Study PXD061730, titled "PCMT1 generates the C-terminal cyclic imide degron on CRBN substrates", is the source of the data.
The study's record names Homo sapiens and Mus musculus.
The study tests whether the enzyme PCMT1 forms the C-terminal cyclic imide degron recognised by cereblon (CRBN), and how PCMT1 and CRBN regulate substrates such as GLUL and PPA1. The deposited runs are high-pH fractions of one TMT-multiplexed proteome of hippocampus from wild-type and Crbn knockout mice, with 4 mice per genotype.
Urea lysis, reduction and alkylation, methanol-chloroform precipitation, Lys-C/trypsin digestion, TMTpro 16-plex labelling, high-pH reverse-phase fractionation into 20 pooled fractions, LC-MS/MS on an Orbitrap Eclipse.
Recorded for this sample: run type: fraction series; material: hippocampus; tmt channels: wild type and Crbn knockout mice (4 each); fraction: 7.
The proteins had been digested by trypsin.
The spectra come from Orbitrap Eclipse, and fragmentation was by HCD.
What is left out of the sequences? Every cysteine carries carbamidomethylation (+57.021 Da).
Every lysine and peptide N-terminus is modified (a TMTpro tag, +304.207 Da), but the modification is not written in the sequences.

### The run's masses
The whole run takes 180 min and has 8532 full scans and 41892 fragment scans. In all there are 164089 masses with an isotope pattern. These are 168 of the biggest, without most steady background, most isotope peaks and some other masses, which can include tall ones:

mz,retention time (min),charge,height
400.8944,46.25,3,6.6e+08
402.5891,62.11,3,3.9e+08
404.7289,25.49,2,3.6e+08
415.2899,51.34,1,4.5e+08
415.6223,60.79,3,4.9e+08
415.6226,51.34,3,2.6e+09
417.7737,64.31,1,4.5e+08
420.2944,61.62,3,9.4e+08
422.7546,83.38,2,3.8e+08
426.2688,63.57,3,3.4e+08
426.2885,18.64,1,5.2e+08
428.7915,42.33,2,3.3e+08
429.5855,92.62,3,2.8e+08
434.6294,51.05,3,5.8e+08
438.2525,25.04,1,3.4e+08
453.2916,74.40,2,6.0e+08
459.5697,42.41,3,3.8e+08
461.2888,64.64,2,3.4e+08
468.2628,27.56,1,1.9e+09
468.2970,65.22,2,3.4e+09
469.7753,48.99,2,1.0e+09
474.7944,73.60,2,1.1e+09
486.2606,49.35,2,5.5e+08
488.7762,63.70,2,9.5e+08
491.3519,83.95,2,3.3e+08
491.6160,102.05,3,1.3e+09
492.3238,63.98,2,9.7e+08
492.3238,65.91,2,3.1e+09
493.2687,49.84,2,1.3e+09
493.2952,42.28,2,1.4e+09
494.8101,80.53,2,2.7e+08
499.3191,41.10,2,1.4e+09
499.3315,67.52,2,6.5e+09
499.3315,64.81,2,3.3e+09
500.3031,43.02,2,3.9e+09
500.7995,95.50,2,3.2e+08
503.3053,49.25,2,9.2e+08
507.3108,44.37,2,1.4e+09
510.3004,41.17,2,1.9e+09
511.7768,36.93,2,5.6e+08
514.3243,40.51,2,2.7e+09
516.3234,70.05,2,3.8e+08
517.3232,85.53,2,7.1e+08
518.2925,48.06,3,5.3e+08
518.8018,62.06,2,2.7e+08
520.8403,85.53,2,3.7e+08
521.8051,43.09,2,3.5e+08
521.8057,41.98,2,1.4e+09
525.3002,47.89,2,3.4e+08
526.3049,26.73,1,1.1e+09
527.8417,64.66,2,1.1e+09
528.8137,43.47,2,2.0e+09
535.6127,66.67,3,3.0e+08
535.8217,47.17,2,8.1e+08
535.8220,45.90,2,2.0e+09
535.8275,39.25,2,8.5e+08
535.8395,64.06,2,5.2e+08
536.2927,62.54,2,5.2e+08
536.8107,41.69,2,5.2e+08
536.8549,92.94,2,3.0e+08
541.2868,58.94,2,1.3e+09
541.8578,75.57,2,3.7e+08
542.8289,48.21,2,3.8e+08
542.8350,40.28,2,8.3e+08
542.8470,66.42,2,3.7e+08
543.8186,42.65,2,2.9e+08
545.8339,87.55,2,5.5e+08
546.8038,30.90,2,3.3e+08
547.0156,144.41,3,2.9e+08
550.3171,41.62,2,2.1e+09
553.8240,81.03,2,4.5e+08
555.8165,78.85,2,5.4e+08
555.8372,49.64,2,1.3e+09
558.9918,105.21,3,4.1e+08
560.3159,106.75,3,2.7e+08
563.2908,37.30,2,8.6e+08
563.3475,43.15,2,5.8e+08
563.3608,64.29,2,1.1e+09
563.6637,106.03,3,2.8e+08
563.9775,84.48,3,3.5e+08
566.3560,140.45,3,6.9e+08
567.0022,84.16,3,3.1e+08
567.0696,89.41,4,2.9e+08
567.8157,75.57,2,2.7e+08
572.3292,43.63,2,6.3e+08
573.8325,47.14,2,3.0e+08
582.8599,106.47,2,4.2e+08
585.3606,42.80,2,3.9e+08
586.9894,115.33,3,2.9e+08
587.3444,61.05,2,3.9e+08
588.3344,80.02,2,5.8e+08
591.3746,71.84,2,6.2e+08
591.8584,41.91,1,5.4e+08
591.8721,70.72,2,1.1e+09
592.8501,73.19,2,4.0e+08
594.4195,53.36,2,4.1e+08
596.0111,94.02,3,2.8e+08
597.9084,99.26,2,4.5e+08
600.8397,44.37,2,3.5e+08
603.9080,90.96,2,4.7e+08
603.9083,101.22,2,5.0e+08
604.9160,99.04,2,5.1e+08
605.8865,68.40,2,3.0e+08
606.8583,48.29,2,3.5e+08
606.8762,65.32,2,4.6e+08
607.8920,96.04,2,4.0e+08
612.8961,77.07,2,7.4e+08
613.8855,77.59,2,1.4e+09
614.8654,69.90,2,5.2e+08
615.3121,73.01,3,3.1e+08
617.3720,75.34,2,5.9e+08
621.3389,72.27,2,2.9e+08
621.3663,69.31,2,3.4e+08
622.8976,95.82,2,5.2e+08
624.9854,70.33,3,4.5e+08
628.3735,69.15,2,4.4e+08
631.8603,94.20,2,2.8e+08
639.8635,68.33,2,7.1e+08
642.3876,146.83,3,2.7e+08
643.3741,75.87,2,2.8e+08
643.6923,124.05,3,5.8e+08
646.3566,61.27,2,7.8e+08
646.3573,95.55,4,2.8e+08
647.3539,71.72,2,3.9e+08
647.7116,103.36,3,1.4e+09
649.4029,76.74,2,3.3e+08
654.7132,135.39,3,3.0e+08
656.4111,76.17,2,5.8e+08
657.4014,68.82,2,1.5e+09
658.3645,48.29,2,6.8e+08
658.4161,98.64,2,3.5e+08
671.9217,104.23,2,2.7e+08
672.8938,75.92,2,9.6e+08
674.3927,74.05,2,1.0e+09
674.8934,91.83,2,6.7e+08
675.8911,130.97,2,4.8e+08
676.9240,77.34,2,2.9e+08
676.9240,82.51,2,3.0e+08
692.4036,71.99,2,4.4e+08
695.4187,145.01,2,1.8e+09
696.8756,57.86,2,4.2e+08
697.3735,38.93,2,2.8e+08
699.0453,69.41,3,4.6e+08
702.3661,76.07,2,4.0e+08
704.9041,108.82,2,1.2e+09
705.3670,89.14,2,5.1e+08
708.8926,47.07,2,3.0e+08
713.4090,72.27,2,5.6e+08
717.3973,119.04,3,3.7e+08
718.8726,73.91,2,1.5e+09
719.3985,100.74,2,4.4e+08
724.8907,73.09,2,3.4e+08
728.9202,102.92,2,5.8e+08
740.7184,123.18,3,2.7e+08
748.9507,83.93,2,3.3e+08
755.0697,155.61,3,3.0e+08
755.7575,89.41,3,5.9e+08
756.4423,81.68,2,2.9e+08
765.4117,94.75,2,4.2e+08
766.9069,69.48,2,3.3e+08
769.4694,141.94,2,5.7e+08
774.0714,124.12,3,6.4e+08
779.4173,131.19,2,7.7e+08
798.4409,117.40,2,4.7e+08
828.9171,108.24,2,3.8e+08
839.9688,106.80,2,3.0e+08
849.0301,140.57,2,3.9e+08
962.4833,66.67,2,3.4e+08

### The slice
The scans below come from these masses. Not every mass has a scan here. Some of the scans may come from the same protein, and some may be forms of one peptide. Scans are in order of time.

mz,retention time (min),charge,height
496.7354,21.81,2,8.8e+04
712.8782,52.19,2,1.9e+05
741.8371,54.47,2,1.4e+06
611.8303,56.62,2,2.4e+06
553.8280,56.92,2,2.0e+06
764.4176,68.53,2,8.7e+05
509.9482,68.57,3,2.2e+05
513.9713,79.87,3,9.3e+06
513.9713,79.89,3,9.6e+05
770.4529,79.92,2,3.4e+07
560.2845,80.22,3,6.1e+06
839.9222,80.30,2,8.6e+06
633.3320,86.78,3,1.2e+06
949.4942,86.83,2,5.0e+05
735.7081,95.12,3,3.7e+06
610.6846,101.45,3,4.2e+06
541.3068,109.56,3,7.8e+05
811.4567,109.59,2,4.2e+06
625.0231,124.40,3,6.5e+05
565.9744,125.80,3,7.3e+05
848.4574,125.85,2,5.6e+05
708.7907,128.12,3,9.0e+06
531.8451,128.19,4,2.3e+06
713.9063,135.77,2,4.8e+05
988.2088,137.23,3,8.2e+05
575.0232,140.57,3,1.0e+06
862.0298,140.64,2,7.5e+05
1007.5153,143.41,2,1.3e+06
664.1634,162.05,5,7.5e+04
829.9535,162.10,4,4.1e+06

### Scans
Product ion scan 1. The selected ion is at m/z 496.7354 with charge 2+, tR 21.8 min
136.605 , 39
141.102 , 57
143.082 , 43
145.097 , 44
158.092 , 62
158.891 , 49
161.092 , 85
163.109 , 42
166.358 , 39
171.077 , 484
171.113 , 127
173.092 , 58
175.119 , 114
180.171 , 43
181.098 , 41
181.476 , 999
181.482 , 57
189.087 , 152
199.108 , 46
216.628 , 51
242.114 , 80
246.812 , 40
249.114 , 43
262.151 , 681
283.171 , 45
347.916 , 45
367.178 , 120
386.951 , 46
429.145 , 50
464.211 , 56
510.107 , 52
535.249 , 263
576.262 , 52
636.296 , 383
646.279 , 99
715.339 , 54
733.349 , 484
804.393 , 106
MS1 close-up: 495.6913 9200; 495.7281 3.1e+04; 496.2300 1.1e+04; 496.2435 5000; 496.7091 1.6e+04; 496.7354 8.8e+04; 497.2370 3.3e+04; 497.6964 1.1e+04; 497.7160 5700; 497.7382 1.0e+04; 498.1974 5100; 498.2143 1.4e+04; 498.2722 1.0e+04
Putative peptide: unidentified

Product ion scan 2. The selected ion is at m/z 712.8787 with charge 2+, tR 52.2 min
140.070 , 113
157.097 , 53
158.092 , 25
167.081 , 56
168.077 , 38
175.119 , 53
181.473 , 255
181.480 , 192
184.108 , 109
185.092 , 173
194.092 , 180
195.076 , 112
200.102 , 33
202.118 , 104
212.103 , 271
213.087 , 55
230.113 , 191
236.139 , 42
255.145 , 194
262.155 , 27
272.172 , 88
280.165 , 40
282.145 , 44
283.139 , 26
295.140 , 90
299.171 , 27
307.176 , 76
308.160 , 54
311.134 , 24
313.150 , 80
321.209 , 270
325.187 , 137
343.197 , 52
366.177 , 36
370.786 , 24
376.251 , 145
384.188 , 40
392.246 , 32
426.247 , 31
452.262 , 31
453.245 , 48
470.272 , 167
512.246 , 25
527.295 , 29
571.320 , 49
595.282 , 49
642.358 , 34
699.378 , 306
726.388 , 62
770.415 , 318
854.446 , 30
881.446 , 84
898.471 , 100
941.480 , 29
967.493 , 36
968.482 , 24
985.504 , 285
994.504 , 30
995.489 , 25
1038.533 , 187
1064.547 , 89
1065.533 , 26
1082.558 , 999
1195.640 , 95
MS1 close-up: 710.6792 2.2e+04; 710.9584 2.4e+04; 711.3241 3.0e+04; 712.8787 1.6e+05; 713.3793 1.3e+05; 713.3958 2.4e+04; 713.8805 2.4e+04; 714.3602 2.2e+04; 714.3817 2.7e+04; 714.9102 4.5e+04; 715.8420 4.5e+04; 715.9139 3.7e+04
Putative peptide: not identified

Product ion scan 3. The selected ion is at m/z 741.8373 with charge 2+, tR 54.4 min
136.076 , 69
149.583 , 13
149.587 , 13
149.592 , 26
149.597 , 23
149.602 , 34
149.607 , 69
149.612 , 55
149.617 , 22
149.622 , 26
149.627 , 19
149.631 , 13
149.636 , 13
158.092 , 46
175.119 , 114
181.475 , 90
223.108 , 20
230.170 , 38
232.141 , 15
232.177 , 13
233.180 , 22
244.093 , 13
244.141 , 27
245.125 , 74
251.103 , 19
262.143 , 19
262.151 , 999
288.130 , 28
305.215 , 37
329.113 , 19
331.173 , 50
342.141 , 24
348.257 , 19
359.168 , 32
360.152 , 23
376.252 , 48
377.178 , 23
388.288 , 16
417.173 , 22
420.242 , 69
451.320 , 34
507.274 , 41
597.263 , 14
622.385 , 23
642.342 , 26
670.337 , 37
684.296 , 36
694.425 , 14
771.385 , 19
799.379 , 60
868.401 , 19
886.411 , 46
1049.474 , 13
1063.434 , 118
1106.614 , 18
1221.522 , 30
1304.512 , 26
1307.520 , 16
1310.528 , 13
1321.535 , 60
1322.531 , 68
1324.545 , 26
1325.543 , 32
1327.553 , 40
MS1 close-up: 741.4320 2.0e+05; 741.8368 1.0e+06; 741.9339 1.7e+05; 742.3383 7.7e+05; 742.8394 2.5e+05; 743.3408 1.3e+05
Putative peptide: DSYESYGN[+0.9840]SR [secure, 99%]
Source protein: RNA-binding motif protein, X chromosome (Rbmx, Q9WV02) (or a close relative)
Marked peaks:
* 175.119 = y(1)
* 262.151 = y(2)
* 377.178 = y(3)
* 597.263 = y(5)
* 684.296 = y(6)
* 1063.434 = y(9)
* 420.242 = b(1)
* 507.274 = b(2)
* 670.337 = b(3)
* 799.379 = b(4)
* 886.411 = b(5)
* 1049.474 = b(6)
* 1221.522 = b(8)
* 158.092 = y(1)-NH3
* 244.141 = y(2)-H2O
* 245.125 = y(2)-NH3
* 359.168 = y(3)-H2O
* 360.152 = y(3)-NH3
* 417.173 = y(4)-NH3
* 868.401 = b(5)-H2O
* 642.342 = a(3)
* 771.385 = a(4)
* 223.108 = SY-CO internal
* 251.103 = SY internal
* 136.076 = imm. Y
* 305.215 = cleaved tag

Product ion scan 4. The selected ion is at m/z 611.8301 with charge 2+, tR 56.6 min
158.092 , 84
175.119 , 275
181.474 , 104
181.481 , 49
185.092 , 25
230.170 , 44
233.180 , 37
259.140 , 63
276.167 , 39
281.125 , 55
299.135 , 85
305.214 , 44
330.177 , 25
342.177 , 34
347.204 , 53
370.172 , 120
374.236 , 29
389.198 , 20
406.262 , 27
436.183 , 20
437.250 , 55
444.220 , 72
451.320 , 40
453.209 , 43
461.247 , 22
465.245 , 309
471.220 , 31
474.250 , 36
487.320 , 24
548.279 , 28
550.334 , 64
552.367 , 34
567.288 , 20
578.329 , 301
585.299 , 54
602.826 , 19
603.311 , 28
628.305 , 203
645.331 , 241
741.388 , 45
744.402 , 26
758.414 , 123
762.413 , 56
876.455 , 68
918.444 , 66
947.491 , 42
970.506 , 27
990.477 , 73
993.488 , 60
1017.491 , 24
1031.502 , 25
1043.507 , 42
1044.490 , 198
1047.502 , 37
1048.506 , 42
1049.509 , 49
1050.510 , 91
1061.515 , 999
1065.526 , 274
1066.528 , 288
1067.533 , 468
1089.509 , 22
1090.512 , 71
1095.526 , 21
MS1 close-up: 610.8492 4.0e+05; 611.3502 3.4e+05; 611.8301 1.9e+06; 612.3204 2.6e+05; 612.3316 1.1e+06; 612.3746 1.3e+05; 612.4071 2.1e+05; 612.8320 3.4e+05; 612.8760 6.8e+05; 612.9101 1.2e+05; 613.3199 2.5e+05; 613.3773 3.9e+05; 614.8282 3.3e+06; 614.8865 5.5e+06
Putative peptide: CLPSNATR [secure, 99%]
Source protein: Phospholipase D2 (Pld2, P97813)
Marked peaks:
* 175.119 = y(1)
* 276.167 = y(2)
* 347.204 = y(3)
* 461.247 = y(4)
* 548.279 = y(5)
* 645.331 = y(6)
* 758.414 = y(7)
* 465.245 = b(1)
* 578.329 = b(2)
* 762.413 = b(4)
* 876.455 = b(5)
* 947.491 = b(6)
* 158.092 = y(1)-NH3
* 259.140 = y(2)-NH3
* 330.177 = y(3)-NH3
* 444.220 = y(4)-NH3
* 628.305 = y(6)-NH3
* 741.388 = y(7)-NH3
* 744.402 = b(4)-H2O
* 437.250 = a(1)
* 550.334 = a(2)
* 602.826 = p-H2O^2+
* 603.311 = p-NH3^2+
* 281.125 = PSN-H2O internal
* 299.135 = PSN internal
* 370.172 = PSNA internal
* 471.220 = PSNAT internal
* 305.214 = cleaved tag

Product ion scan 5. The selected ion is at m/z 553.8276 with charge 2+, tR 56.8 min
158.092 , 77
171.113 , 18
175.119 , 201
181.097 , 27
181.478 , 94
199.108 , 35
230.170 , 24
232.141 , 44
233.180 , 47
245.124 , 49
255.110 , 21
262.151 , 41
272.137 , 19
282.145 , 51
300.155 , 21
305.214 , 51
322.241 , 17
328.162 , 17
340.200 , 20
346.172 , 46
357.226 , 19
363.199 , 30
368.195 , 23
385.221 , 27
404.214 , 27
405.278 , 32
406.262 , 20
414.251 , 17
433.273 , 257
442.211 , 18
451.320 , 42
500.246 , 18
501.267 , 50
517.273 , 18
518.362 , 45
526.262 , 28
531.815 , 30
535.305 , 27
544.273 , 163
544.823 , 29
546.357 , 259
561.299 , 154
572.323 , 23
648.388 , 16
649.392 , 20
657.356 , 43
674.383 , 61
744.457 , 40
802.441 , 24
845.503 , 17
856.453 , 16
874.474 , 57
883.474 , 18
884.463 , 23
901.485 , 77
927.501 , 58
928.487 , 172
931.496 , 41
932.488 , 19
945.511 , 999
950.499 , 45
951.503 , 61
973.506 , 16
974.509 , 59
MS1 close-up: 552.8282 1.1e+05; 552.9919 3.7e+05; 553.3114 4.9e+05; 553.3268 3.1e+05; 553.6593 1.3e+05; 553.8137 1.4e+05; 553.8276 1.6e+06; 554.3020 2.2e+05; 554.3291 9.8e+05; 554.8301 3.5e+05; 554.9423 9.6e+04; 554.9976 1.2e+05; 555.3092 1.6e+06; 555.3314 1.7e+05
Putative peptide: QLPTTSR [secure, 98%]
Source protein: a variant or close relative of Sarcoplasmic/endoplasmic reticulum calcium ATPase 3 (Atp2a3, Q64518)
Marked peaks:
* 175.119 = y(1)
* 262.151 = y(2)
* 363.199 = y(3)
* 561.299 = y(5)
* 674.383 = y(6)
* 433.273 = b(1)
* 546.357 = b(2)
* 744.457 = b(4)
* 845.503 = b(5)
* 158.092 = y(1)-NH3
* 245.124 = y(2)-NH3
* 346.172 = y(3)-NH3
* 544.273 = y(5)-NH3
* 657.356 = y(6)-NH3
* 405.278 = a(1)
* 518.362 = a(2)
* 544.823 = p-H2O^2+
* 282.145 = PTT-H2O internal
* 300.155 = PTT internal
* 305.214 = cleaved tag

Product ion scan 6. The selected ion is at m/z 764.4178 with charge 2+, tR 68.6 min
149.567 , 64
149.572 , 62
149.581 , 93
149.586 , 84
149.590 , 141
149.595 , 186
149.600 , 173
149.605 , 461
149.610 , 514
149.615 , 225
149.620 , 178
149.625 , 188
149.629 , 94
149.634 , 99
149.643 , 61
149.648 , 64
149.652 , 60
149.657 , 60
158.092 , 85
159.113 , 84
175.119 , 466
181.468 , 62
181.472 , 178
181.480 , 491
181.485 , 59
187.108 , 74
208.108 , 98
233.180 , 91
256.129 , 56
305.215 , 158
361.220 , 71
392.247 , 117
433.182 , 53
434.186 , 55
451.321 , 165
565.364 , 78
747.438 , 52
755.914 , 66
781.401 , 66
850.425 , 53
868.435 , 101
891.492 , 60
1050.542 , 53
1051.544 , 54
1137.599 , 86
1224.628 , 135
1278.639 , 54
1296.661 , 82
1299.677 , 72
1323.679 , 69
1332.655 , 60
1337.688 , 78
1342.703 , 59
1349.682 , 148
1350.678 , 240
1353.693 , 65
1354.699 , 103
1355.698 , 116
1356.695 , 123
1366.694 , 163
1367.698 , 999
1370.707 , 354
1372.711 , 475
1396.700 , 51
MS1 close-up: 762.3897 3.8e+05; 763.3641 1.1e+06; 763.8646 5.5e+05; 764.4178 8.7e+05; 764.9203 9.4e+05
Putative peptide: SGSTGSSLSVSVR [probable, 90%]
Source protein: Brefeldin A-inhibited guanine nucleotide-exchange protein 3 (Arfgef3, Q3UGY8)
Marked peaks:
* 175.119 = y(1)
* 361.220 = y(3)
* 747.438 = y(7)
* 891.492 = y(9)
* 392.247 = b(1)
* 781.401 = b(6)
* 868.435 = b(7)
* 158.092 = y(1)-NH3
* 850.425 = b(7)-H2O
* 1050.542 = b(9)-H2O
* 305.215 = cleaved tag
* 1051.544 = b(9)-H2O isotope

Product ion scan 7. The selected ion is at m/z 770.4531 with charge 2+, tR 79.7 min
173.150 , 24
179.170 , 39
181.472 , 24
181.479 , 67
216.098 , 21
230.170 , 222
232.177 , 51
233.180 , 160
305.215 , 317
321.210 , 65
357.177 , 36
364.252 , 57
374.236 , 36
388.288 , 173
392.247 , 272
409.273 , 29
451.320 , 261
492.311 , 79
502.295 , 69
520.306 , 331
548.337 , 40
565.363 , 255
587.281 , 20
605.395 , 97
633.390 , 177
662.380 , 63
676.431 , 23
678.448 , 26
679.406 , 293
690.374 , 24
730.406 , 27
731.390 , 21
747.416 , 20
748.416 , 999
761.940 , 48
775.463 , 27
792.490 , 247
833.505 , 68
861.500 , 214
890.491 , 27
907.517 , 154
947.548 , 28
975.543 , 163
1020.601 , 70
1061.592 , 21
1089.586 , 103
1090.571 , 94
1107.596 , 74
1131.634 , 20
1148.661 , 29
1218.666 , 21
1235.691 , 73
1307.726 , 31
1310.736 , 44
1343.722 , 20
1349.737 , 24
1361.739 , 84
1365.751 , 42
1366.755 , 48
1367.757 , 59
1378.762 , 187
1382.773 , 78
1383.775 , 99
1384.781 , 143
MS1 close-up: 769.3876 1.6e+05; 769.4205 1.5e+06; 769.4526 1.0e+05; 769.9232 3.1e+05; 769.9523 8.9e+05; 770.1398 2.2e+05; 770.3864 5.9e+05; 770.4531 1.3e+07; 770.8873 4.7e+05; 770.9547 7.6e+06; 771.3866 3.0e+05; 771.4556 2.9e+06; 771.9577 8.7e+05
Putative peptide: SQLDINNK [secure, 99%]
Source protein: Dynamin-1-like protein (Dnm1l, Q8K1M6)
Marked peaks:
* 451.320 = y(1)
* 565.363 = y(2)
* 679.406 = y(3)
* 792.490 = y(4)
* 907.517 = y(5)
* 1020.601 = y(6)
* 1148.661 = y(7)
* 392.247 = b(1)
* 520.306 = b(2)
* 633.390 = b(3)
* 748.416 = b(4)
* 861.500 = b(5)
* 975.543 = b(6)
* 1089.586 = b(7)
* 548.337 = y(2)-NH3
* 662.380 = y(3)-NH3
* 775.463 = y(4)-NH3
* 890.491 = y(5)-NH3
* 1131.634 = y(7)-NH3
* 502.295 = b(2)-H2O
* 730.406 = b(4)-H2O
* 731.390 = b(4)-NH3
* 364.252 = a(1)
* 492.311 = a(2)
* 605.395 = a(3)
* 833.505 = a(5)
* 947.548 = a(6)
* 1061.592 = a(7)
* 761.940 = p-NH3^2+
* 357.177 = QLD internal
* 305.215 = cleaved tag

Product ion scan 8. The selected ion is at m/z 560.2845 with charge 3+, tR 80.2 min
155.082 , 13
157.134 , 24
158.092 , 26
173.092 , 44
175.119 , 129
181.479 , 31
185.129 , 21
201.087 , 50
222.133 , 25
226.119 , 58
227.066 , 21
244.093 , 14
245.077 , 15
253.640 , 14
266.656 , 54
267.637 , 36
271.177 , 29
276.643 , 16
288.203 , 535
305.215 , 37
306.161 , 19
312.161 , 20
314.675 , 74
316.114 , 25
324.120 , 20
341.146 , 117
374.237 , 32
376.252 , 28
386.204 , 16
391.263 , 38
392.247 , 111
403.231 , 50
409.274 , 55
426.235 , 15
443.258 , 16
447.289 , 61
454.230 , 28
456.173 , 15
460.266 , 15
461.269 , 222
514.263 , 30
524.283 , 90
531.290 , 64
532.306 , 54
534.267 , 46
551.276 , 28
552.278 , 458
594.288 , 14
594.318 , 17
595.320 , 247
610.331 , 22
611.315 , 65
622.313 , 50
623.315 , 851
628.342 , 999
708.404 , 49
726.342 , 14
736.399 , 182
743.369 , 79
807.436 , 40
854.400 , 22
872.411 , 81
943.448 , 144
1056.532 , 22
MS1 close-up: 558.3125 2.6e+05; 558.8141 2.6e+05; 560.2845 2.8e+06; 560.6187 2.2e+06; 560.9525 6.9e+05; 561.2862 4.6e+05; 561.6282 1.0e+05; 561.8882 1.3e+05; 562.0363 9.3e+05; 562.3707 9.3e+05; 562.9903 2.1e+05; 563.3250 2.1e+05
Putative peptide: SCALAEDPQDLR [secure, 99%]
Source protein: Cell division cycle and apoptosis regulator protein 1 (Ccar1, Q8CH18)
Marked peaks:
* 175.119 = y(1)
* 288.203 = y(2)
* 403.231 = y(3)
* 531.290 = y(4)
* 628.342 = y(5)
* 314.675 = y(5)^2+
* 743.369 = y(6)
* 872.411 = y(7)
* 943.448 = y(8)
* 1056.532 = y(9)
* 392.247 = b(1)
* 552.278 = b(2)
* 623.315 = b(3)
* 736.399 = b(4)
* 807.436 = b(5)
* 158.092 = y(1)-NH3
* 271.177 = y(2)-NH3
* 386.204 = y(3)-NH3
* 514.263 = y(4)-NH3
* 610.331 = y(5)-H2O
* 611.315 = y(5)-NH3
* 306.161 = y(5)-NH3^2+
* 726.342 = y(6)-NH3
* 854.400 = y(7)-H2O
* 534.267 = b(2)-H2O
* 524.283 = a(2)
* 595.320 = a(3)
* 708.404 = a(4)
* 157.134 = AL-CO internal
* 173.092 = AE-CO internal
* 185.129 = AL internal
* 201.087 = AE internal
* 226.119 = PQ internal
* 227.066 = ED-H2O internal
* 244.093 = QD internal
* 245.077 = ED internal
* 316.114 = AED internal
* 341.146 = DPQ internal
* 454.230 = PQDL internal
* 456.173 = DPQD internal
* 305.215 = cleaved tag

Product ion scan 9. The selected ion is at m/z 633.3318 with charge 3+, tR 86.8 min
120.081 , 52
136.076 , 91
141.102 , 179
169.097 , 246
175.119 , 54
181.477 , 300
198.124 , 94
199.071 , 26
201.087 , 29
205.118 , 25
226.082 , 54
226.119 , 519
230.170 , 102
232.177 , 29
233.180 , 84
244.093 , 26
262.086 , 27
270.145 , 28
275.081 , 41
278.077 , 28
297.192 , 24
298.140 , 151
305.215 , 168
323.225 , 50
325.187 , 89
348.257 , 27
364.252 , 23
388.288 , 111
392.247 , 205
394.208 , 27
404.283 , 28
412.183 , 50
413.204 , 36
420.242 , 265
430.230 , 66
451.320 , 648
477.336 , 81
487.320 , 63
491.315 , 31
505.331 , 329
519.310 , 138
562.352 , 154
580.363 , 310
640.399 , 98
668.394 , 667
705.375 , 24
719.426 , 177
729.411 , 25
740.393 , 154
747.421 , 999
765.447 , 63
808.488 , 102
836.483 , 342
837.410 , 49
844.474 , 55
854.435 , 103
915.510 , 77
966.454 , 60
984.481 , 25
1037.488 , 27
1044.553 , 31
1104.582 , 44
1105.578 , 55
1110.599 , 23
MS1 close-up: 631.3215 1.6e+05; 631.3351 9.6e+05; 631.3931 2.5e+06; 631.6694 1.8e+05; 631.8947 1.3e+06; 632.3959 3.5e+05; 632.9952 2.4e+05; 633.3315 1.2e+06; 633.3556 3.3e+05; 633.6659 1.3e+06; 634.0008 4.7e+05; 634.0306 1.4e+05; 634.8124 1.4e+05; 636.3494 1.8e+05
Putative peptide: DVDLPAENCEK [secure, 99%]
Source protein: Multiple PDZ domain protein (Mpdz, Q8VBX6)
Marked peaks:
* 451.320 = y(1)
* 580.363 = y(2)
* 740.393 = y(3)
* 854.435 = y(4)
* 420.242 = b(1)
* 519.310 = b(2)
* 747.421 = b(4)
* 844.474 = b(5)
* 915.510 = b(6)
* 1044.553 = b(7)
* 562.352 = y(2)-H2O
* 837.410 = y(4)-NH3
* 966.454 = y(5)-NH3
* 1037.488 = y(6)-NH3
* 729.411 = b(4)-H2O
* 392.247 = a(1)
* 491.315 = a(2)
* 719.426 = a(4)
* 141.102 = PA-CO internal
* 169.097 = PA internal
* 201.087 = AE internal
* 226.082 = EN-H2O internal
* 244.093 = EN internal
* 275.081 = NC internal
* 298.140 = PAE internal
* 412.183 = PAEN internal
* 305.215 = cleaved tag

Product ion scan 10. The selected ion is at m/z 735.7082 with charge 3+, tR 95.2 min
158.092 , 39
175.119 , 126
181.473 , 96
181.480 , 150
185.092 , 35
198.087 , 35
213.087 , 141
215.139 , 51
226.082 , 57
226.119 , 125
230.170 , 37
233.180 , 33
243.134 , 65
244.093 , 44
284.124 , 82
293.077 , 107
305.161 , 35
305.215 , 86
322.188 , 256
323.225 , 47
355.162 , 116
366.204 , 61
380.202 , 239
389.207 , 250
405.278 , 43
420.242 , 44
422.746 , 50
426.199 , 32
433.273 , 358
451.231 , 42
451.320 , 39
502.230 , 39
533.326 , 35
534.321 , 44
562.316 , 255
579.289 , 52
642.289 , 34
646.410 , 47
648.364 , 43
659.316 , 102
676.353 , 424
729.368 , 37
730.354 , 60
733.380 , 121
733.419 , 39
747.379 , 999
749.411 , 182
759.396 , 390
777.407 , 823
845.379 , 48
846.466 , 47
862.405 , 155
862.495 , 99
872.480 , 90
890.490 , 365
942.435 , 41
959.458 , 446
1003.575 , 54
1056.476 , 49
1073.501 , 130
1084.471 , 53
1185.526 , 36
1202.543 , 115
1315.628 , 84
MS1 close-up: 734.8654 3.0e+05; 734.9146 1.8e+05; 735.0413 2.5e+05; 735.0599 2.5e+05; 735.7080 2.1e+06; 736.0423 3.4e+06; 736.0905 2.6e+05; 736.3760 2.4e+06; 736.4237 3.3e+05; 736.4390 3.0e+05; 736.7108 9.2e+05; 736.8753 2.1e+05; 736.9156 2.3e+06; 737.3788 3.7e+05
Putative peptide: QENTIIENPDAPQEFR [secure, 99%]
Source protein: Brefeldin A-inhibited guanine nucleotide-exchange protein 3 (Arfgef3, Q3UGY8)
Marked peaks:
* 175.119 = y(1)
* 322.188 = y(2)
* 451.231 = y(3)
* 226.119 = y(3)^2+
* 579.289 = y(4)
* 747.379 = y(6)
* 862.405 = y(7)
* 959.458 = y(8)
* 1073.501 = y(9)
* 1202.543 = y(10)
* 1315.628 = y(11)
* 433.273 = b(1)
* 562.316 = b(2)
* 676.353 = b(3)
* 777.407 = b(4)
* 890.490 = b(5)
* 1003.575 = b(6)
* 158.092 = y(1)-NH3
* 305.161 = y(2)-NH3
* 659.316 = y(5)-NH3
* 729.368 = y(6)-H2O
* 730.354 = y(6)-NH3
* 845.379 = y(7)-NH3
* 942.435 = y(8)-NH3
* 1056.476 = y(9)-NH3
* 1185.526 = y(10)-NH3
* 759.396 = b(4)-H2O
* 872.480 = b(5)-H2O
* 405.278 = a(1)
* 534.321 = a(2)
* 648.364 = a(3)
* 749.411 = a(4)
* 862.495 = a(5)
* 185.092 = PD-CO internal
* 213.087 = PD internal
* 215.139 = TI internal
* 226.082 = EN-H2O internal
* 243.134 = IE internal
* 244.093 = EN internal
* 284.124 = PDA internal
* 355.162 = PQE internal
* 426.199 = APQE internal
* 502.230 = PQEF internal
* 305.215 = cleaved tag

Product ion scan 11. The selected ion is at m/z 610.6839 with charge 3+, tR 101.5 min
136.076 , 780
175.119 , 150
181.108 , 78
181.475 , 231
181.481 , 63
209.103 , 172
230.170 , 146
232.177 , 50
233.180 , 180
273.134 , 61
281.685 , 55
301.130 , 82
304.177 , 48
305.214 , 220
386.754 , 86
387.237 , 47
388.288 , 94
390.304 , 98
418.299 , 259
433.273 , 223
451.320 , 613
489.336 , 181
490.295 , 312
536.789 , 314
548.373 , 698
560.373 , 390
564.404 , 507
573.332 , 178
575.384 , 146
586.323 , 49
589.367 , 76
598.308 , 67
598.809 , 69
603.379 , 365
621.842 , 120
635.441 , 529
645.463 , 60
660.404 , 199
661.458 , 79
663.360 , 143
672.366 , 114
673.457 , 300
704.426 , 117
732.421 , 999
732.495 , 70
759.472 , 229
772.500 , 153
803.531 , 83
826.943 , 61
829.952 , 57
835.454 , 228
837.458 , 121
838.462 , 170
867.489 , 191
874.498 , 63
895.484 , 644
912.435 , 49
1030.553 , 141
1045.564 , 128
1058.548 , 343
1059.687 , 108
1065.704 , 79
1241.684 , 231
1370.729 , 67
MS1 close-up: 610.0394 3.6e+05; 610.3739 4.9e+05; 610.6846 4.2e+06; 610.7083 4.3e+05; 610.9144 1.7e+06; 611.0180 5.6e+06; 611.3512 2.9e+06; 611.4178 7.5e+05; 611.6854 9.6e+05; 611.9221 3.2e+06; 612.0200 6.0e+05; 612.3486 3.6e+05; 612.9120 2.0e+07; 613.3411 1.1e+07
Putative peptide: QGLEYYHALK [secure, 99%]
Source protein: Acylamino-acid-releasing enzyme (Apeh, Q8R146)
Marked peaks:
* 451.320 = y(1)
* 564.404 = y(2)
* 635.441 = y(3)
* 772.500 = y(4)
* 386.754 = y(4)^2+
* 433.273 = b(1)
* 490.295 = b(2)
* 603.379 = b(3)
* 732.421 = b(4)
* 895.484 = b(5)
* 1058.548 = b(6)
* 598.308 = b(7)^2+
* 575.384 = a(3)
* 704.426 = a(4)
* 867.489 = a(5)
* 1030.553 = a(6)
* 181.108 = HA-CO internal
* 209.103 = HA internal
* 273.134 = YH-CO internal
* 301.130 = YH internal
* 136.076 = imm. Y
* 305.214 = cleaved tag
* 598.809 = b(7)^2+ isotope

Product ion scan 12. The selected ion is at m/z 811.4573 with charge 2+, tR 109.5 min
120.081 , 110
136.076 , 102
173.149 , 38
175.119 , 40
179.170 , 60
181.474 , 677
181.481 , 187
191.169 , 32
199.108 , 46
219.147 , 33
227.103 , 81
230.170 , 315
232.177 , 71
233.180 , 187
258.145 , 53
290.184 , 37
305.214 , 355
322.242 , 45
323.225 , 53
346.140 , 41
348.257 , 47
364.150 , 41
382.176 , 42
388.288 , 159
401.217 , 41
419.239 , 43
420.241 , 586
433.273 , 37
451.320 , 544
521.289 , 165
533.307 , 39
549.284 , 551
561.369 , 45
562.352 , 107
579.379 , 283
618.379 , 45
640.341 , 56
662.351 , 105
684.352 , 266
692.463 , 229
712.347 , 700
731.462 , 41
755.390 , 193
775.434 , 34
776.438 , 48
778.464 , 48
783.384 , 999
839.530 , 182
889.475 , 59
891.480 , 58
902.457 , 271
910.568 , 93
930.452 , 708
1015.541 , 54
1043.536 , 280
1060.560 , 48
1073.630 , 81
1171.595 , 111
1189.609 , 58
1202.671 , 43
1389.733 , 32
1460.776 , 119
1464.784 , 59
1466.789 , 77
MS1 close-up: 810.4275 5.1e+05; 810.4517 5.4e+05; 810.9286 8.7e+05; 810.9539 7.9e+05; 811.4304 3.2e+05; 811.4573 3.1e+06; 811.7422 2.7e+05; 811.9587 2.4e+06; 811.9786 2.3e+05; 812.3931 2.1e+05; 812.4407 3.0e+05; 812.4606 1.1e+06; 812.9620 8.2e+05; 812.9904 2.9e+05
Putative peptide: DEYAFLQK [secure, 99%]
Source protein: Dynamin-1-like protein (Dnm1l, Q8K1M6)
Marked peaks:
* 451.320 = y(1)
* 579.379 = y(2)
* 692.463 = y(3)
* 839.530 = y(4)
* 910.568 = y(5)
* 1073.630 = y(6)
* 1202.671 = y(7)
* 420.241 = b(1)
* 549.284 = b(2)
* 712.347 = b(3)
* 783.384 = b(4)
* 930.452 = b(5)
* 1043.536 = b(6)
* 1171.595 = b(7)
* 561.369 = y(2)-H2O
* 562.352 = y(2)-NH3
* 521.289 = a(2)
* 684.352 = a(3)
* 755.390 = a(4)
* 902.457 = a(5)
* 1015.541 = a(6)
* 346.140 = EYA-H2O internal
* 364.150 = EYA internal
* 382.176 = YAF internal
* 120.081 = imm. F
* 136.076 = imm. Y
* 305.214 = cleaved tag

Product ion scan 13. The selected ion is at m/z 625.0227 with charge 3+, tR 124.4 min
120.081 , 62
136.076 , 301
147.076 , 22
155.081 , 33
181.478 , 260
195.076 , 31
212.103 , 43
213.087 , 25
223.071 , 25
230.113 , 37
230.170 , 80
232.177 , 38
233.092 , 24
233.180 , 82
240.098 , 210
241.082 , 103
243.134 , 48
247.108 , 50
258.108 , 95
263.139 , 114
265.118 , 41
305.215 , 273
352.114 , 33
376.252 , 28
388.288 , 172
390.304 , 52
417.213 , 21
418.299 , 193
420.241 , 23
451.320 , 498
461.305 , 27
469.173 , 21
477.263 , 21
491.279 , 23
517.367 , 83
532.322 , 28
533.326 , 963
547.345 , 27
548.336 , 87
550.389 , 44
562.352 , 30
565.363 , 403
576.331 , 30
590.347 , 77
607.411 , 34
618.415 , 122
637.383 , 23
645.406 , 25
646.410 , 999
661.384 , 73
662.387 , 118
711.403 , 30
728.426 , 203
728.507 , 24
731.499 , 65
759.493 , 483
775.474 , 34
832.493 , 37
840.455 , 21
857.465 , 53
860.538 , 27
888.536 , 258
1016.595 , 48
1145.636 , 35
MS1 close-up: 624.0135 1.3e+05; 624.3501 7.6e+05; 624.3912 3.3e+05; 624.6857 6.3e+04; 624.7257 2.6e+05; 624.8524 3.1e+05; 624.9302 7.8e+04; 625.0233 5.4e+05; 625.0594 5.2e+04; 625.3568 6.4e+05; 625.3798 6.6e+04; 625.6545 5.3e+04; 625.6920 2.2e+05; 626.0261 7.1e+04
Putative peptide: LDLLEQEYNK [secure, 99%]
Source protein: Centrosomal protein of 57 kDa (Cep57, Q8CEE0)
Marked peaks:
* 451.320 = y(1)
* 565.363 = y(2)
* 728.426 = y(3)
* 857.465 = y(4)
* 418.299 = b(1)
* 533.326 = b(2)
* 646.410 = b(3)
* 759.493 = b(4)
* 888.536 = b(5)
* 1016.595 = b(6)
* 1145.636 = b(7)
* 548.336 = y(2)-NH3
* 711.403 = y(3)-NH3
* 390.304 = a(1)
* 618.415 = a(3)
* 731.499 = a(4)
* 860.538 = a(5)
* 230.113 = EQ-CO internal
* 240.098 = EQ-H2O internal
* 243.134 = LE internal
* 258.108 = EQ internal
* 136.076 = imm. Y
* 305.215 = cleaved tag

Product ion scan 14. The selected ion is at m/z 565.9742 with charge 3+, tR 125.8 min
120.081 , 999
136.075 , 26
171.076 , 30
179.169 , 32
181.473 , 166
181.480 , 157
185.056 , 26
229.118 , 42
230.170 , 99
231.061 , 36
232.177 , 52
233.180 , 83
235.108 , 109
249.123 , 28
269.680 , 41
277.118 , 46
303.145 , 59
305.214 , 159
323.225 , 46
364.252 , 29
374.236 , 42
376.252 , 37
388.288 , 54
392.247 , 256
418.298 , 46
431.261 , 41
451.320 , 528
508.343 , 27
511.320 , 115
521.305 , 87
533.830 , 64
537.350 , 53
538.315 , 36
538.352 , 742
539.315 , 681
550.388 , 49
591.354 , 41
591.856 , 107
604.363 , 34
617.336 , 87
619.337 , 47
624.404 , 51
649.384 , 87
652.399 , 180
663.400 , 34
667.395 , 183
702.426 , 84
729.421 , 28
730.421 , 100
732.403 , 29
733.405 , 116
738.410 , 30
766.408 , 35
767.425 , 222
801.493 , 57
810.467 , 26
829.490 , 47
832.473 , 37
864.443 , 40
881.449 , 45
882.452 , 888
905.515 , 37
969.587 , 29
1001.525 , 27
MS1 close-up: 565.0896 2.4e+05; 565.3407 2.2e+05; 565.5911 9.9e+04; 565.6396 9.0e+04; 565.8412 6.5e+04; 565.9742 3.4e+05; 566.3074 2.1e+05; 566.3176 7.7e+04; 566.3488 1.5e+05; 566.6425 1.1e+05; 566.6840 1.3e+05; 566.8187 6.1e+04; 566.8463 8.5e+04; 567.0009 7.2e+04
Putative peptide: SFLDDFESK [secure, 99%]
Source protein: WAS/WASL-interacting protein family member 2 (Wipf2, Q6PEV3)
Marked peaks:
* 451.320 = y(1)
* 538.352 = y(2)
* 269.680 = y(2)^2+
* 667.395 = y(3)
* 392.247 = b(1)
* 539.315 = b(2)
* 652.399 = b(3)
* 767.425 = b(4)
* 882.452 = b(5)
* 649.384 = y(3)-H2O
* 521.305 = b(2)-H2O
* 864.443 = b(5)-H2O
* 364.252 = a(1)
* 511.320 = a(2)
* 624.404 = a(3)
* 229.118 = LD internal
* 231.061 = DD internal
* 249.123 = FE-CO internal
* 277.118 = FE internal
* 120.081 = imm. F
* 305.214 = cleaved tag

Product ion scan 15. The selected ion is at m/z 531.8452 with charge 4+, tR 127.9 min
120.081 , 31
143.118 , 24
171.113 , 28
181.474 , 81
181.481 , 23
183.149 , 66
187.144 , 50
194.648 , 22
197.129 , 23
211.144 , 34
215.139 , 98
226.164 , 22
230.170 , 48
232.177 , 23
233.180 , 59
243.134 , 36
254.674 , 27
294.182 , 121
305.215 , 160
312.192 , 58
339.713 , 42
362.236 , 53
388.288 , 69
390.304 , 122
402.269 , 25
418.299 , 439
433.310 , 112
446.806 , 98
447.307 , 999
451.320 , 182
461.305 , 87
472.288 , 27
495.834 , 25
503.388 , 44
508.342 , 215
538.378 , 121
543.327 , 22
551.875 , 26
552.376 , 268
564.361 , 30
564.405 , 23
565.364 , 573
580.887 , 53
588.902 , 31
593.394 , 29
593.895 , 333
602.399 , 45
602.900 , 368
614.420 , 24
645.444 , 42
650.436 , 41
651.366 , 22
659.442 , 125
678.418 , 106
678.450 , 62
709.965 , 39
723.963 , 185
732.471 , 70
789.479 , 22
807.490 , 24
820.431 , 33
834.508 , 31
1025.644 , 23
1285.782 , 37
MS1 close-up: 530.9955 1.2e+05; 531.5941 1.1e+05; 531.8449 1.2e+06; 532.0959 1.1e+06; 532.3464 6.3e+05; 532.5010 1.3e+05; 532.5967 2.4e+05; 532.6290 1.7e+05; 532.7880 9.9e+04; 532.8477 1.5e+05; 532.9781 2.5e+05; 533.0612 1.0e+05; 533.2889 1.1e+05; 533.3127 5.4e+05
Putative peptide: GVKPITLELGGK [secure, 99%]
Source protein: 4-trimethylaminobutyraldehyde dehydrogenase (Aldh9a1, Q9JLJ2)
Marked peaks:
* 451.320 = y(1)
* 226.164 = y(1)^2+
* 508.342 = y(2)
* 254.674 = y(2)^2+
* 565.364 = y(3)
* 678.450 = y(4)
* 807.490 = y(5)
* 362.236 = b(1)
* 461.305 = b(2)
* 447.307 = b(3)^2+
* 495.834 = b(4)^2+
* 552.376 = b(5)^2+
* 602.900 = b(6)^2+
* 659.442 = b(7)^2+
* 723.963 = b(8)^2+
* 789.479 = y(5)-H2O
* 593.895 = b(6)-H2O^2+
* 650.436 = b(7)-H2O^2+
* 433.310 = a(2)
* 143.118 = LG-CO internal
* 171.113 = LG internal
* 183.149 = PI-CO internal
* 187.144 = IT-CO internal
* 197.129 = IT-H2O internal
* 211.144 = PI internal
* 215.139 = IT internal
* 243.134 = LE internal
* 294.182 = PIT-H2O internal
* 312.192 = PIT internal
* 305.215 = cleaved tag

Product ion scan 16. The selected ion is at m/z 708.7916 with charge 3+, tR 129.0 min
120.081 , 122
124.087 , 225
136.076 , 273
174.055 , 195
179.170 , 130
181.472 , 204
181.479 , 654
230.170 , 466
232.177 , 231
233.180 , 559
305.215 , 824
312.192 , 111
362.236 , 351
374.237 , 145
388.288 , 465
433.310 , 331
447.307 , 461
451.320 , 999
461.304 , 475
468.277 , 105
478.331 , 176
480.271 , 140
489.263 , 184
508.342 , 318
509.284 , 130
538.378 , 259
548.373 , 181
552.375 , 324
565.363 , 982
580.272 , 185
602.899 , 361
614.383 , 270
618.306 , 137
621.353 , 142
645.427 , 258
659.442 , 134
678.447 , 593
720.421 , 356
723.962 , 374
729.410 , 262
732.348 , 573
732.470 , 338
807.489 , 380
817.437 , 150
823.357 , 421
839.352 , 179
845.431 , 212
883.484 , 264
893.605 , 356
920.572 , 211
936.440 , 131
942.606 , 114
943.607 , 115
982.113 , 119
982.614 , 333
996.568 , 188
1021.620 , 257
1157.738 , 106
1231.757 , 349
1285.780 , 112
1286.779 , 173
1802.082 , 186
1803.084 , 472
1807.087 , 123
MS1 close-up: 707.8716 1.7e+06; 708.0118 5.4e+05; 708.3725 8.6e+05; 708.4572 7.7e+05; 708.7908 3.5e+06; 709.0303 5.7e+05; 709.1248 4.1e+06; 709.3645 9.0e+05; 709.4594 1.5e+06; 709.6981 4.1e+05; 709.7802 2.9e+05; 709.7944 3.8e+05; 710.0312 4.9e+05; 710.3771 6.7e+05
Same neutral mass as scan 15, at another charge. The peaks in common include that scan's b(6)^2+, b(7)^2+, b(8)^2+, y(1), y(2), y(3), y(4) and y(5).
Putative peptide: GVKPITLELGGK [secure, 99%]
Source protein: 4-trimethylaminobutyraldehyde dehydrogenase (Aldh9a1, Q9JLJ2)
Marked peaks:
* 451.320 = y(1)
* 508.342 = y(2)
* 565.363 = y(3)
* 678.447 = y(4)
* 807.489 = y(5)
* 920.572 = y(6)
* 1021.620 = y(7)
* 1231.757 = y(9)
* 362.236 = b(1)
* 461.304 = b(2)
* 893.605 = b(3)
* 447.307 = b(3)^2+
* 552.375 = b(5)^2+
* 602.899 = b(6)^2+
* 659.442 = b(7)^2+
* 723.962 = b(8)^2+
* 433.310 = a(2)
* 312.192 = PIT internal
* 305.215 = cleaved tag

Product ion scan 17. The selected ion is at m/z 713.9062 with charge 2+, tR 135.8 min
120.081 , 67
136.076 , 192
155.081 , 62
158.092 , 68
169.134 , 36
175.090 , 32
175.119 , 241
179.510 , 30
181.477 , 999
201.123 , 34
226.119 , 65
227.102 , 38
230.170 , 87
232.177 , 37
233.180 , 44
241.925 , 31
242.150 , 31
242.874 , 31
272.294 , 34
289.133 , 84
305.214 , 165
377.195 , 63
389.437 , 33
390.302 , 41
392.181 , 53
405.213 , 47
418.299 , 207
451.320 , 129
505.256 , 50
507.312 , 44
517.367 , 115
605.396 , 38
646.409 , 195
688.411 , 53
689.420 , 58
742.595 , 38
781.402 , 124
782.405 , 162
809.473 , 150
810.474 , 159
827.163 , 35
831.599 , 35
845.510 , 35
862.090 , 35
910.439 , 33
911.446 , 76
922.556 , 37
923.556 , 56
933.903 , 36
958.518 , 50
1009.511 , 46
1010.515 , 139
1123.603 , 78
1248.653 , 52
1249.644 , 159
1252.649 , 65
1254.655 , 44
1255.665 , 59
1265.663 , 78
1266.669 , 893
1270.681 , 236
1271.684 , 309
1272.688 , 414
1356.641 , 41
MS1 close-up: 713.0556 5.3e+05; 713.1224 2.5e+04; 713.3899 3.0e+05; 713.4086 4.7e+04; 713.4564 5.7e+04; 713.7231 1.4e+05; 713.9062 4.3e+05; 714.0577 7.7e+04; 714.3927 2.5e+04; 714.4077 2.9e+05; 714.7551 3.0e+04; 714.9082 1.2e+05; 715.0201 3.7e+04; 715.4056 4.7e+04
Putative peptide: LVEYLQAMR [secure, 99%]
Source protein: Gamma-tubulin complex component 5 (Tubgcp5, Q8BKN5)
Marked peaks:
* 175.119 = y(1)
* 377.195 = y(3)
* 505.256 = y(4)
* 781.402 = y(6)
* 910.439 = y(7)
* 1009.511 = y(8)
* 418.299 = b(1)
* 517.367 = b(2)
* 646.409 = b(3)
* 809.473 = b(4)
* 922.556 = b(5)
* 158.092 = y(1)-NH3
* 289.133 = y(2)-NH3
* 390.302 = a(1)
* 392.181 = VEY internal
* 405.213 = YLQ internal
* 136.076 = imm. Y
* 305.214 = cleaved tag

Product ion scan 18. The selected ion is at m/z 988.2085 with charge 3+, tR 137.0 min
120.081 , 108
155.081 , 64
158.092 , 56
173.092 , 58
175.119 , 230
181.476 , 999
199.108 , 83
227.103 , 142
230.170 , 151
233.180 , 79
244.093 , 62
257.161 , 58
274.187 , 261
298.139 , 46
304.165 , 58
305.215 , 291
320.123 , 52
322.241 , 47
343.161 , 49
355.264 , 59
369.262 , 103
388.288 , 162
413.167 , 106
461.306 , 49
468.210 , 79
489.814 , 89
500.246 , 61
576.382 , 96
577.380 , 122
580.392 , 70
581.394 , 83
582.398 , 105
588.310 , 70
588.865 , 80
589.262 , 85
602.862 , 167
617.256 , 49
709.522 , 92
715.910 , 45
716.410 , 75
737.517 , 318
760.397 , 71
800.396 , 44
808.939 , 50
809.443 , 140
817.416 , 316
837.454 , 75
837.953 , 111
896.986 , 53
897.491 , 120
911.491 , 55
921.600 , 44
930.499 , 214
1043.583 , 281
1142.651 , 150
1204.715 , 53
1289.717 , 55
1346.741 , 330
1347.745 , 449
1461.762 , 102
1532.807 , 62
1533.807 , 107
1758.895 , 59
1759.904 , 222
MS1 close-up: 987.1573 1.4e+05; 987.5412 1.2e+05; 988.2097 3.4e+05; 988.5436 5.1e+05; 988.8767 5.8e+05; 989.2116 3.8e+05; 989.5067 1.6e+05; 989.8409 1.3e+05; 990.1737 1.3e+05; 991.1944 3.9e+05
Putative peptide: KPSGPEPEADGFVLLGATANEVR [secure, 99%]
Source protein: UMAP1-MVP12 associated (UMA) domain containing 1 (Umad1, E0CX23)
Marked peaks:
* 175.119 = y(1)
* 274.187 = y(2)
* 588.310 = y(5)
* 760.397 = y(7)
* 817.416 = y(8)
* 930.499 = y(9)
* 1043.583 = y(10)
* 1142.651 = y(11)
* 1289.717 = y(12)
* 1346.741 = y(13)
* 1461.762 = y(14)
* 1532.807 = y(15)
* 1758.895 = y(17)
* 737.517 = b(1)
* 369.262 = b(1)^2+
* 921.600 = b(3)
* 461.306 = b(3)^2+
* 489.814 = b(4)^2+
* 1204.715 = b(6)
* 602.862 = b(6)^2+
* 715.910 = b(8)^2+
* 808.939 = b(10)^2+
* 837.454 = b(11)^2+
* 158.092 = y(1)-NH3
* 257.161 = y(2)-NH3
* 500.246 = y(4)-NH3
* 800.396 = y(8)-NH3
* 709.522 = a(1)
* 155.081 = GP internal
* 173.092 = AT internal
* 199.108 = PE-CO internal
* 227.103 = PE internal
* 244.093 = NE internal
* 298.139 = PEA internal
* 304.165 = GFV internal
* 320.123 = DGF internal
* 343.161 = NEV internal
* 413.167 = PEAD internal
* 468.210 = PSGPE internal
* 617.256 = PEADGF internal
* 120.081 = imm. F
* 305.215 = cleaved tag
* 716.410 = b(8)^2+ isotope
* 837.953 = b(11)^2+ isotope
* 1347.745 = y(13) isotope
* 1533.807 = y(15) isotope

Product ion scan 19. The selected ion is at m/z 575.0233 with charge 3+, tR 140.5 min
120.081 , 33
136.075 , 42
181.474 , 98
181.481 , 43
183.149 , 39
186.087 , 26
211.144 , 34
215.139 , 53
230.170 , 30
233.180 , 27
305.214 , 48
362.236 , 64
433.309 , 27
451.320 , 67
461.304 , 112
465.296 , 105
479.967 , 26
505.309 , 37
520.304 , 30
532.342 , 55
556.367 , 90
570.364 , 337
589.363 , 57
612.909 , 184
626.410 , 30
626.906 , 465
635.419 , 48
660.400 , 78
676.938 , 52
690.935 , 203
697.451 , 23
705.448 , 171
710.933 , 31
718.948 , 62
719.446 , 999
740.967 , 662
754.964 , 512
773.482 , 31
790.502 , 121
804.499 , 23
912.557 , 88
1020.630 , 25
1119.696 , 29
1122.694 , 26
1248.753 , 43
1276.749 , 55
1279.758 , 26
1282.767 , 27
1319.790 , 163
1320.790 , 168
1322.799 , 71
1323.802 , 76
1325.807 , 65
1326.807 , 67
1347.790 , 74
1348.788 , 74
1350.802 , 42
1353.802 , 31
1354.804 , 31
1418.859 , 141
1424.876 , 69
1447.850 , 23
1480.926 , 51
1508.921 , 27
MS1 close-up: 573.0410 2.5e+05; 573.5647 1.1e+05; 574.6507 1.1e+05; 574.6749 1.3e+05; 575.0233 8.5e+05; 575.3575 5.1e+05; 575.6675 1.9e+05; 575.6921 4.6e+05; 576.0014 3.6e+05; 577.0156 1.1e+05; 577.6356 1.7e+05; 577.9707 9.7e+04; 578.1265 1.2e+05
Putative peptide: GVAGALRPLLQGAVP [secure, 99%]
Source protein: Cytochrome b-c1 complex subunit Rieske, mitochondrial (Uqcrfs1, Q9CR68)
Marked peaks:
* 215.139 = y(2)
* 362.236 = b(1)
* 461.304 = b(2)
* 532.342 = b(3)
* 589.363 = b(4)
* 660.400 = b(5)
* 773.482 = b(6)
* 465.296 = b(7)^2+
* 570.364 = b(9)^2+
* 626.906 = b(10)^2+
* 690.935 = b(11)^2+
* 719.446 = b(12)^2+
* 1508.921 = b(13)
* 754.964 = b(13)^2+
* 804.499 = b(14)^2+
* 912.557 = b(7)-NH3
* 505.309 = b(8)-NH3^2+
* 1122.694 = b(9)-NH3
* 710.933 = b(12)-NH3^2+
* 433.309 = a(2)
* 1480.926 = a(13)
* 183.149 = PL-CO internal
* 186.087 = QG internal
* 211.144 = PL internal
* 305.214 = cleaved tag

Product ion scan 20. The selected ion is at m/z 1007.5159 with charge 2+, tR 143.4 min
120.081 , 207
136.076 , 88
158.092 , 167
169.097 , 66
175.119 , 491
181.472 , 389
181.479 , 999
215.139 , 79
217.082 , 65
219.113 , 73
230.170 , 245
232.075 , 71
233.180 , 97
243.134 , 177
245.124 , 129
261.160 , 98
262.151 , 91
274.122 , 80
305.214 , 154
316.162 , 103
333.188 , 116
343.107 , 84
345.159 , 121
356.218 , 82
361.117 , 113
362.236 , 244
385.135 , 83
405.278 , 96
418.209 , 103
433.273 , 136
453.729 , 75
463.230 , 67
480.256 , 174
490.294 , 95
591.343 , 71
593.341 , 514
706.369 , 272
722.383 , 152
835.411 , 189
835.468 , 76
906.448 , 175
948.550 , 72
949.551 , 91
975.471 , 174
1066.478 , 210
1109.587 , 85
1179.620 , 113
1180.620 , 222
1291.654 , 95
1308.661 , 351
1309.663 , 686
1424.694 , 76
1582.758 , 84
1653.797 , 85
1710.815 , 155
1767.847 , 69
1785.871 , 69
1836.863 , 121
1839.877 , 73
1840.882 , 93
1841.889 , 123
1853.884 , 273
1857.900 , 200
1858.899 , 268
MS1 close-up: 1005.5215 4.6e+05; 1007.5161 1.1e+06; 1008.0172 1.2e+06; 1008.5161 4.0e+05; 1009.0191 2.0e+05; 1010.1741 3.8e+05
Putative peptide: GAGTDEACLIEIFASR [secure, 99%]
Source protein: Annexin A11 (Anxa11, P97384)
Marked peaks:
* 175.119 = y(1)
* 262.151 = y(2)
* 333.188 = y(3)
* 480.256 = y(4)
* 593.341 = y(5)
* 722.383 = y(6)
* 835.468 = y(7)
* 948.550 = y(8)
* 1179.620 = y(10)
* 1308.661 = y(11)
* 362.236 = b(1)
* 433.273 = b(2)
* 490.294 = b(3)
* 591.343 = b(4)
* 706.369 = b(5)
* 835.411 = b(6)
* 906.448 = b(7)
* 1066.478 = b(8)
* 158.092 = y(1)-NH3
* 245.124 = y(2)-NH3
* 316.162 = y(3)-NH3
* 463.230 = y(4)-NH3
* 405.278 = a(2)
* 215.139 = IE-CO internal
* 217.082 = TD internal
* 219.113 = FA internal
* 232.075 = AC internal
* 243.134 = IE internal
* 261.160 = IF internal
* 274.122 = CL internal
* 343.107 = EAC-H2O internal
* 345.159 = ACL internal
* 356.218 = LIE internal
* 361.117 = EAC internal
* 120.081 = imm. F
* 305.214 = cleaved tag

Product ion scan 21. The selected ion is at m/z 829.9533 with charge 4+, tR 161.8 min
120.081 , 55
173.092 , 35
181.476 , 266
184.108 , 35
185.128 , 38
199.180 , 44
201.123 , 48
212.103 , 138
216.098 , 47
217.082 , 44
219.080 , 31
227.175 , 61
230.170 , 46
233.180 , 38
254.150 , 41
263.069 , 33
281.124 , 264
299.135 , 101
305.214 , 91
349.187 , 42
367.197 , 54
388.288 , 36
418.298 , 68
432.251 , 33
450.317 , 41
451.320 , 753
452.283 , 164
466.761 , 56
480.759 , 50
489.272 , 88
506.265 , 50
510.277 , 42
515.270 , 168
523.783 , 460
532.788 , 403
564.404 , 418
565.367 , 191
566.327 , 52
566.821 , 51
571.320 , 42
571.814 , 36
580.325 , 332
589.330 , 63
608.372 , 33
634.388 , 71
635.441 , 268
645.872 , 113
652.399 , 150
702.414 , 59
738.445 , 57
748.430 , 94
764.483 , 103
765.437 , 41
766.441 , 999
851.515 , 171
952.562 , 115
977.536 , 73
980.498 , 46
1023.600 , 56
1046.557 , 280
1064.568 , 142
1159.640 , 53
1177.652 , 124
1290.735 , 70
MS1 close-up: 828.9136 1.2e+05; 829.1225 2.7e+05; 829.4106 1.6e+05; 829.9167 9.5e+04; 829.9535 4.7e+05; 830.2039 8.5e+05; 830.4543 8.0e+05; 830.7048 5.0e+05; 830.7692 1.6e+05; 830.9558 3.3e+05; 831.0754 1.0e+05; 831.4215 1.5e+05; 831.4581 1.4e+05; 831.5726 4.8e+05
Putative peptide: FISNPNSIILAVTAANTDM[+15.9949]ATSEALK [secure, 99%]
Source protein: Dynamin-1-like protein (Dnm1l, Q8K1M6)
Marked peaks:
* 451.320 = y(1)
* 564.404 = y(2)
* 635.441 = y(3)
* 764.483 = y(4)
* 851.515 = y(5)
* 952.562 = y(6)
* 1023.600 = y(7)
* 452.283 = b(1)
* 565.367 = b(2)
* 652.399 = b(3)
* 766.441 = b(4)
* 977.536 = b(6)
* 1064.568 = b(7)
* 1177.652 = b(8)
* 1290.735 = b(9)
* 634.388 = b(3)-H2O
* 748.430 = b(4)-H2O
* 1046.557 = b(7)-H2O
* 1159.640 = b(8)-H2O
* 738.445 = a(4)
* 173.092 = TA internal
* 184.108 = NP-CO internal
* 185.128 = LA internal
* 199.180 = II-CO internal
* 201.123 = IS internal
* 212.103 = NP internal
* 216.098 = NT internal
* 217.082 = TD internal
* 219.080 = M[+15.9949]A internal
* 227.175 = II internal
* 263.069 = DM[+15.9949] internal
* 281.124 = SNP-H2O internal
* 299.135 = SNP internal
* 120.081 = imm. F
* 305.214 = cleaved tag

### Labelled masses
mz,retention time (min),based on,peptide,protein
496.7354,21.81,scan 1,unknown,-
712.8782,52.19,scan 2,unknown,-
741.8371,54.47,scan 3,DSYESYGN[+0.9840]SR,Rbmx (or a close relative)
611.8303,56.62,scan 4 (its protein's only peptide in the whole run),CLPSNATR,Pld2 (rests on one peptide)
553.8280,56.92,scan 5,QLPTTSR,a variant or close relative of Atp2a3
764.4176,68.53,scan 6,SGSTGSSLSVSVR,Arfgef3
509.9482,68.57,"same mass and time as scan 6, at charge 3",SGSTGSSLSVSVR,Arfgef3
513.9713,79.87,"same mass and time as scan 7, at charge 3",SQLDINNK,Dnm1l
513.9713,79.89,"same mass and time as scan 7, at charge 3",SQLDINNK,Dnm1l
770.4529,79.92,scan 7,SQLDINNK,Dnm1l
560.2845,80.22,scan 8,SCALAEDPQDLR,Ccar1
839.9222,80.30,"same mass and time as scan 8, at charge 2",SCALAEDPQDLR,Ccar1
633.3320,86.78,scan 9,DVDLPAENCEK,Mpdz
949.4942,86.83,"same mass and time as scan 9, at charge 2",DVDLPAENCEK,Mpdz
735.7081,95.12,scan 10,QENTIIENPDAPQEFR,Arfgef3
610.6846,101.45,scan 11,QGLEYYHALK,Apeh
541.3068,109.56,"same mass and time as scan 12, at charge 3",DEYAFLQK,Dnm1l
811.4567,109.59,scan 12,DEYAFLQK,Dnm1l
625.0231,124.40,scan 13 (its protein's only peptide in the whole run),LDLLEQEYNK,Cep57 (rests on one peptide)
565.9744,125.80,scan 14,SFLDDFESK,Wipf2
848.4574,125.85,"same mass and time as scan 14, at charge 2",SFLDDFESK,Wipf2
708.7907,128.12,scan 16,GVKPITLELGGK,Aldh9a1
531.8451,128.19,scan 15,GVKPITLELGGK,Aldh9a1
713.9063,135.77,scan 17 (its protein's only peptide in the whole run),LVEYLQAMR,Tubgcp5 (rests on one peptide)
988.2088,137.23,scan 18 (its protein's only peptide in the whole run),KPSGPEPEADGFVLLGATANEVR,Umad1 (rests on one peptide)
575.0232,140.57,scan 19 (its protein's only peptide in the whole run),GVAGALRPLLQGAVP,Uqcrfs1 (rests on one peptide)
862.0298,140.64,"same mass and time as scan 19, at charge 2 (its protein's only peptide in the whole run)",GVAGALRPLLQGAVP,Uqcrfs1 (rests on one peptide)
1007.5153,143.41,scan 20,GAGTDEACLIEIFASR,Anxa11
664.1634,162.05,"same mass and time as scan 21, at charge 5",FISNPNSIILAVTAANTDM[+15.9949]ATSEALK,Dnm1l
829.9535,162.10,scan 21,FISNPNSIILAVTAANTDM[+15.9949]ATSEALK,Dnm1l

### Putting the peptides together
- Scans 6 and 10: 2 peptides of Brefeldin A-inhibited guanine nucleotide-exchange protein 3 (Arfgef3, Q3UGY8). These scans cover residues 178-193 and 2088-2100 of its 2170 residues.
- Scans 7, 12 and 21: 3 peptides of Dynamin-1-like protein (Dnm1l, Q8K1M6). These scans cover residues 173-198, 248-255 and 264-271 of its 736 residues.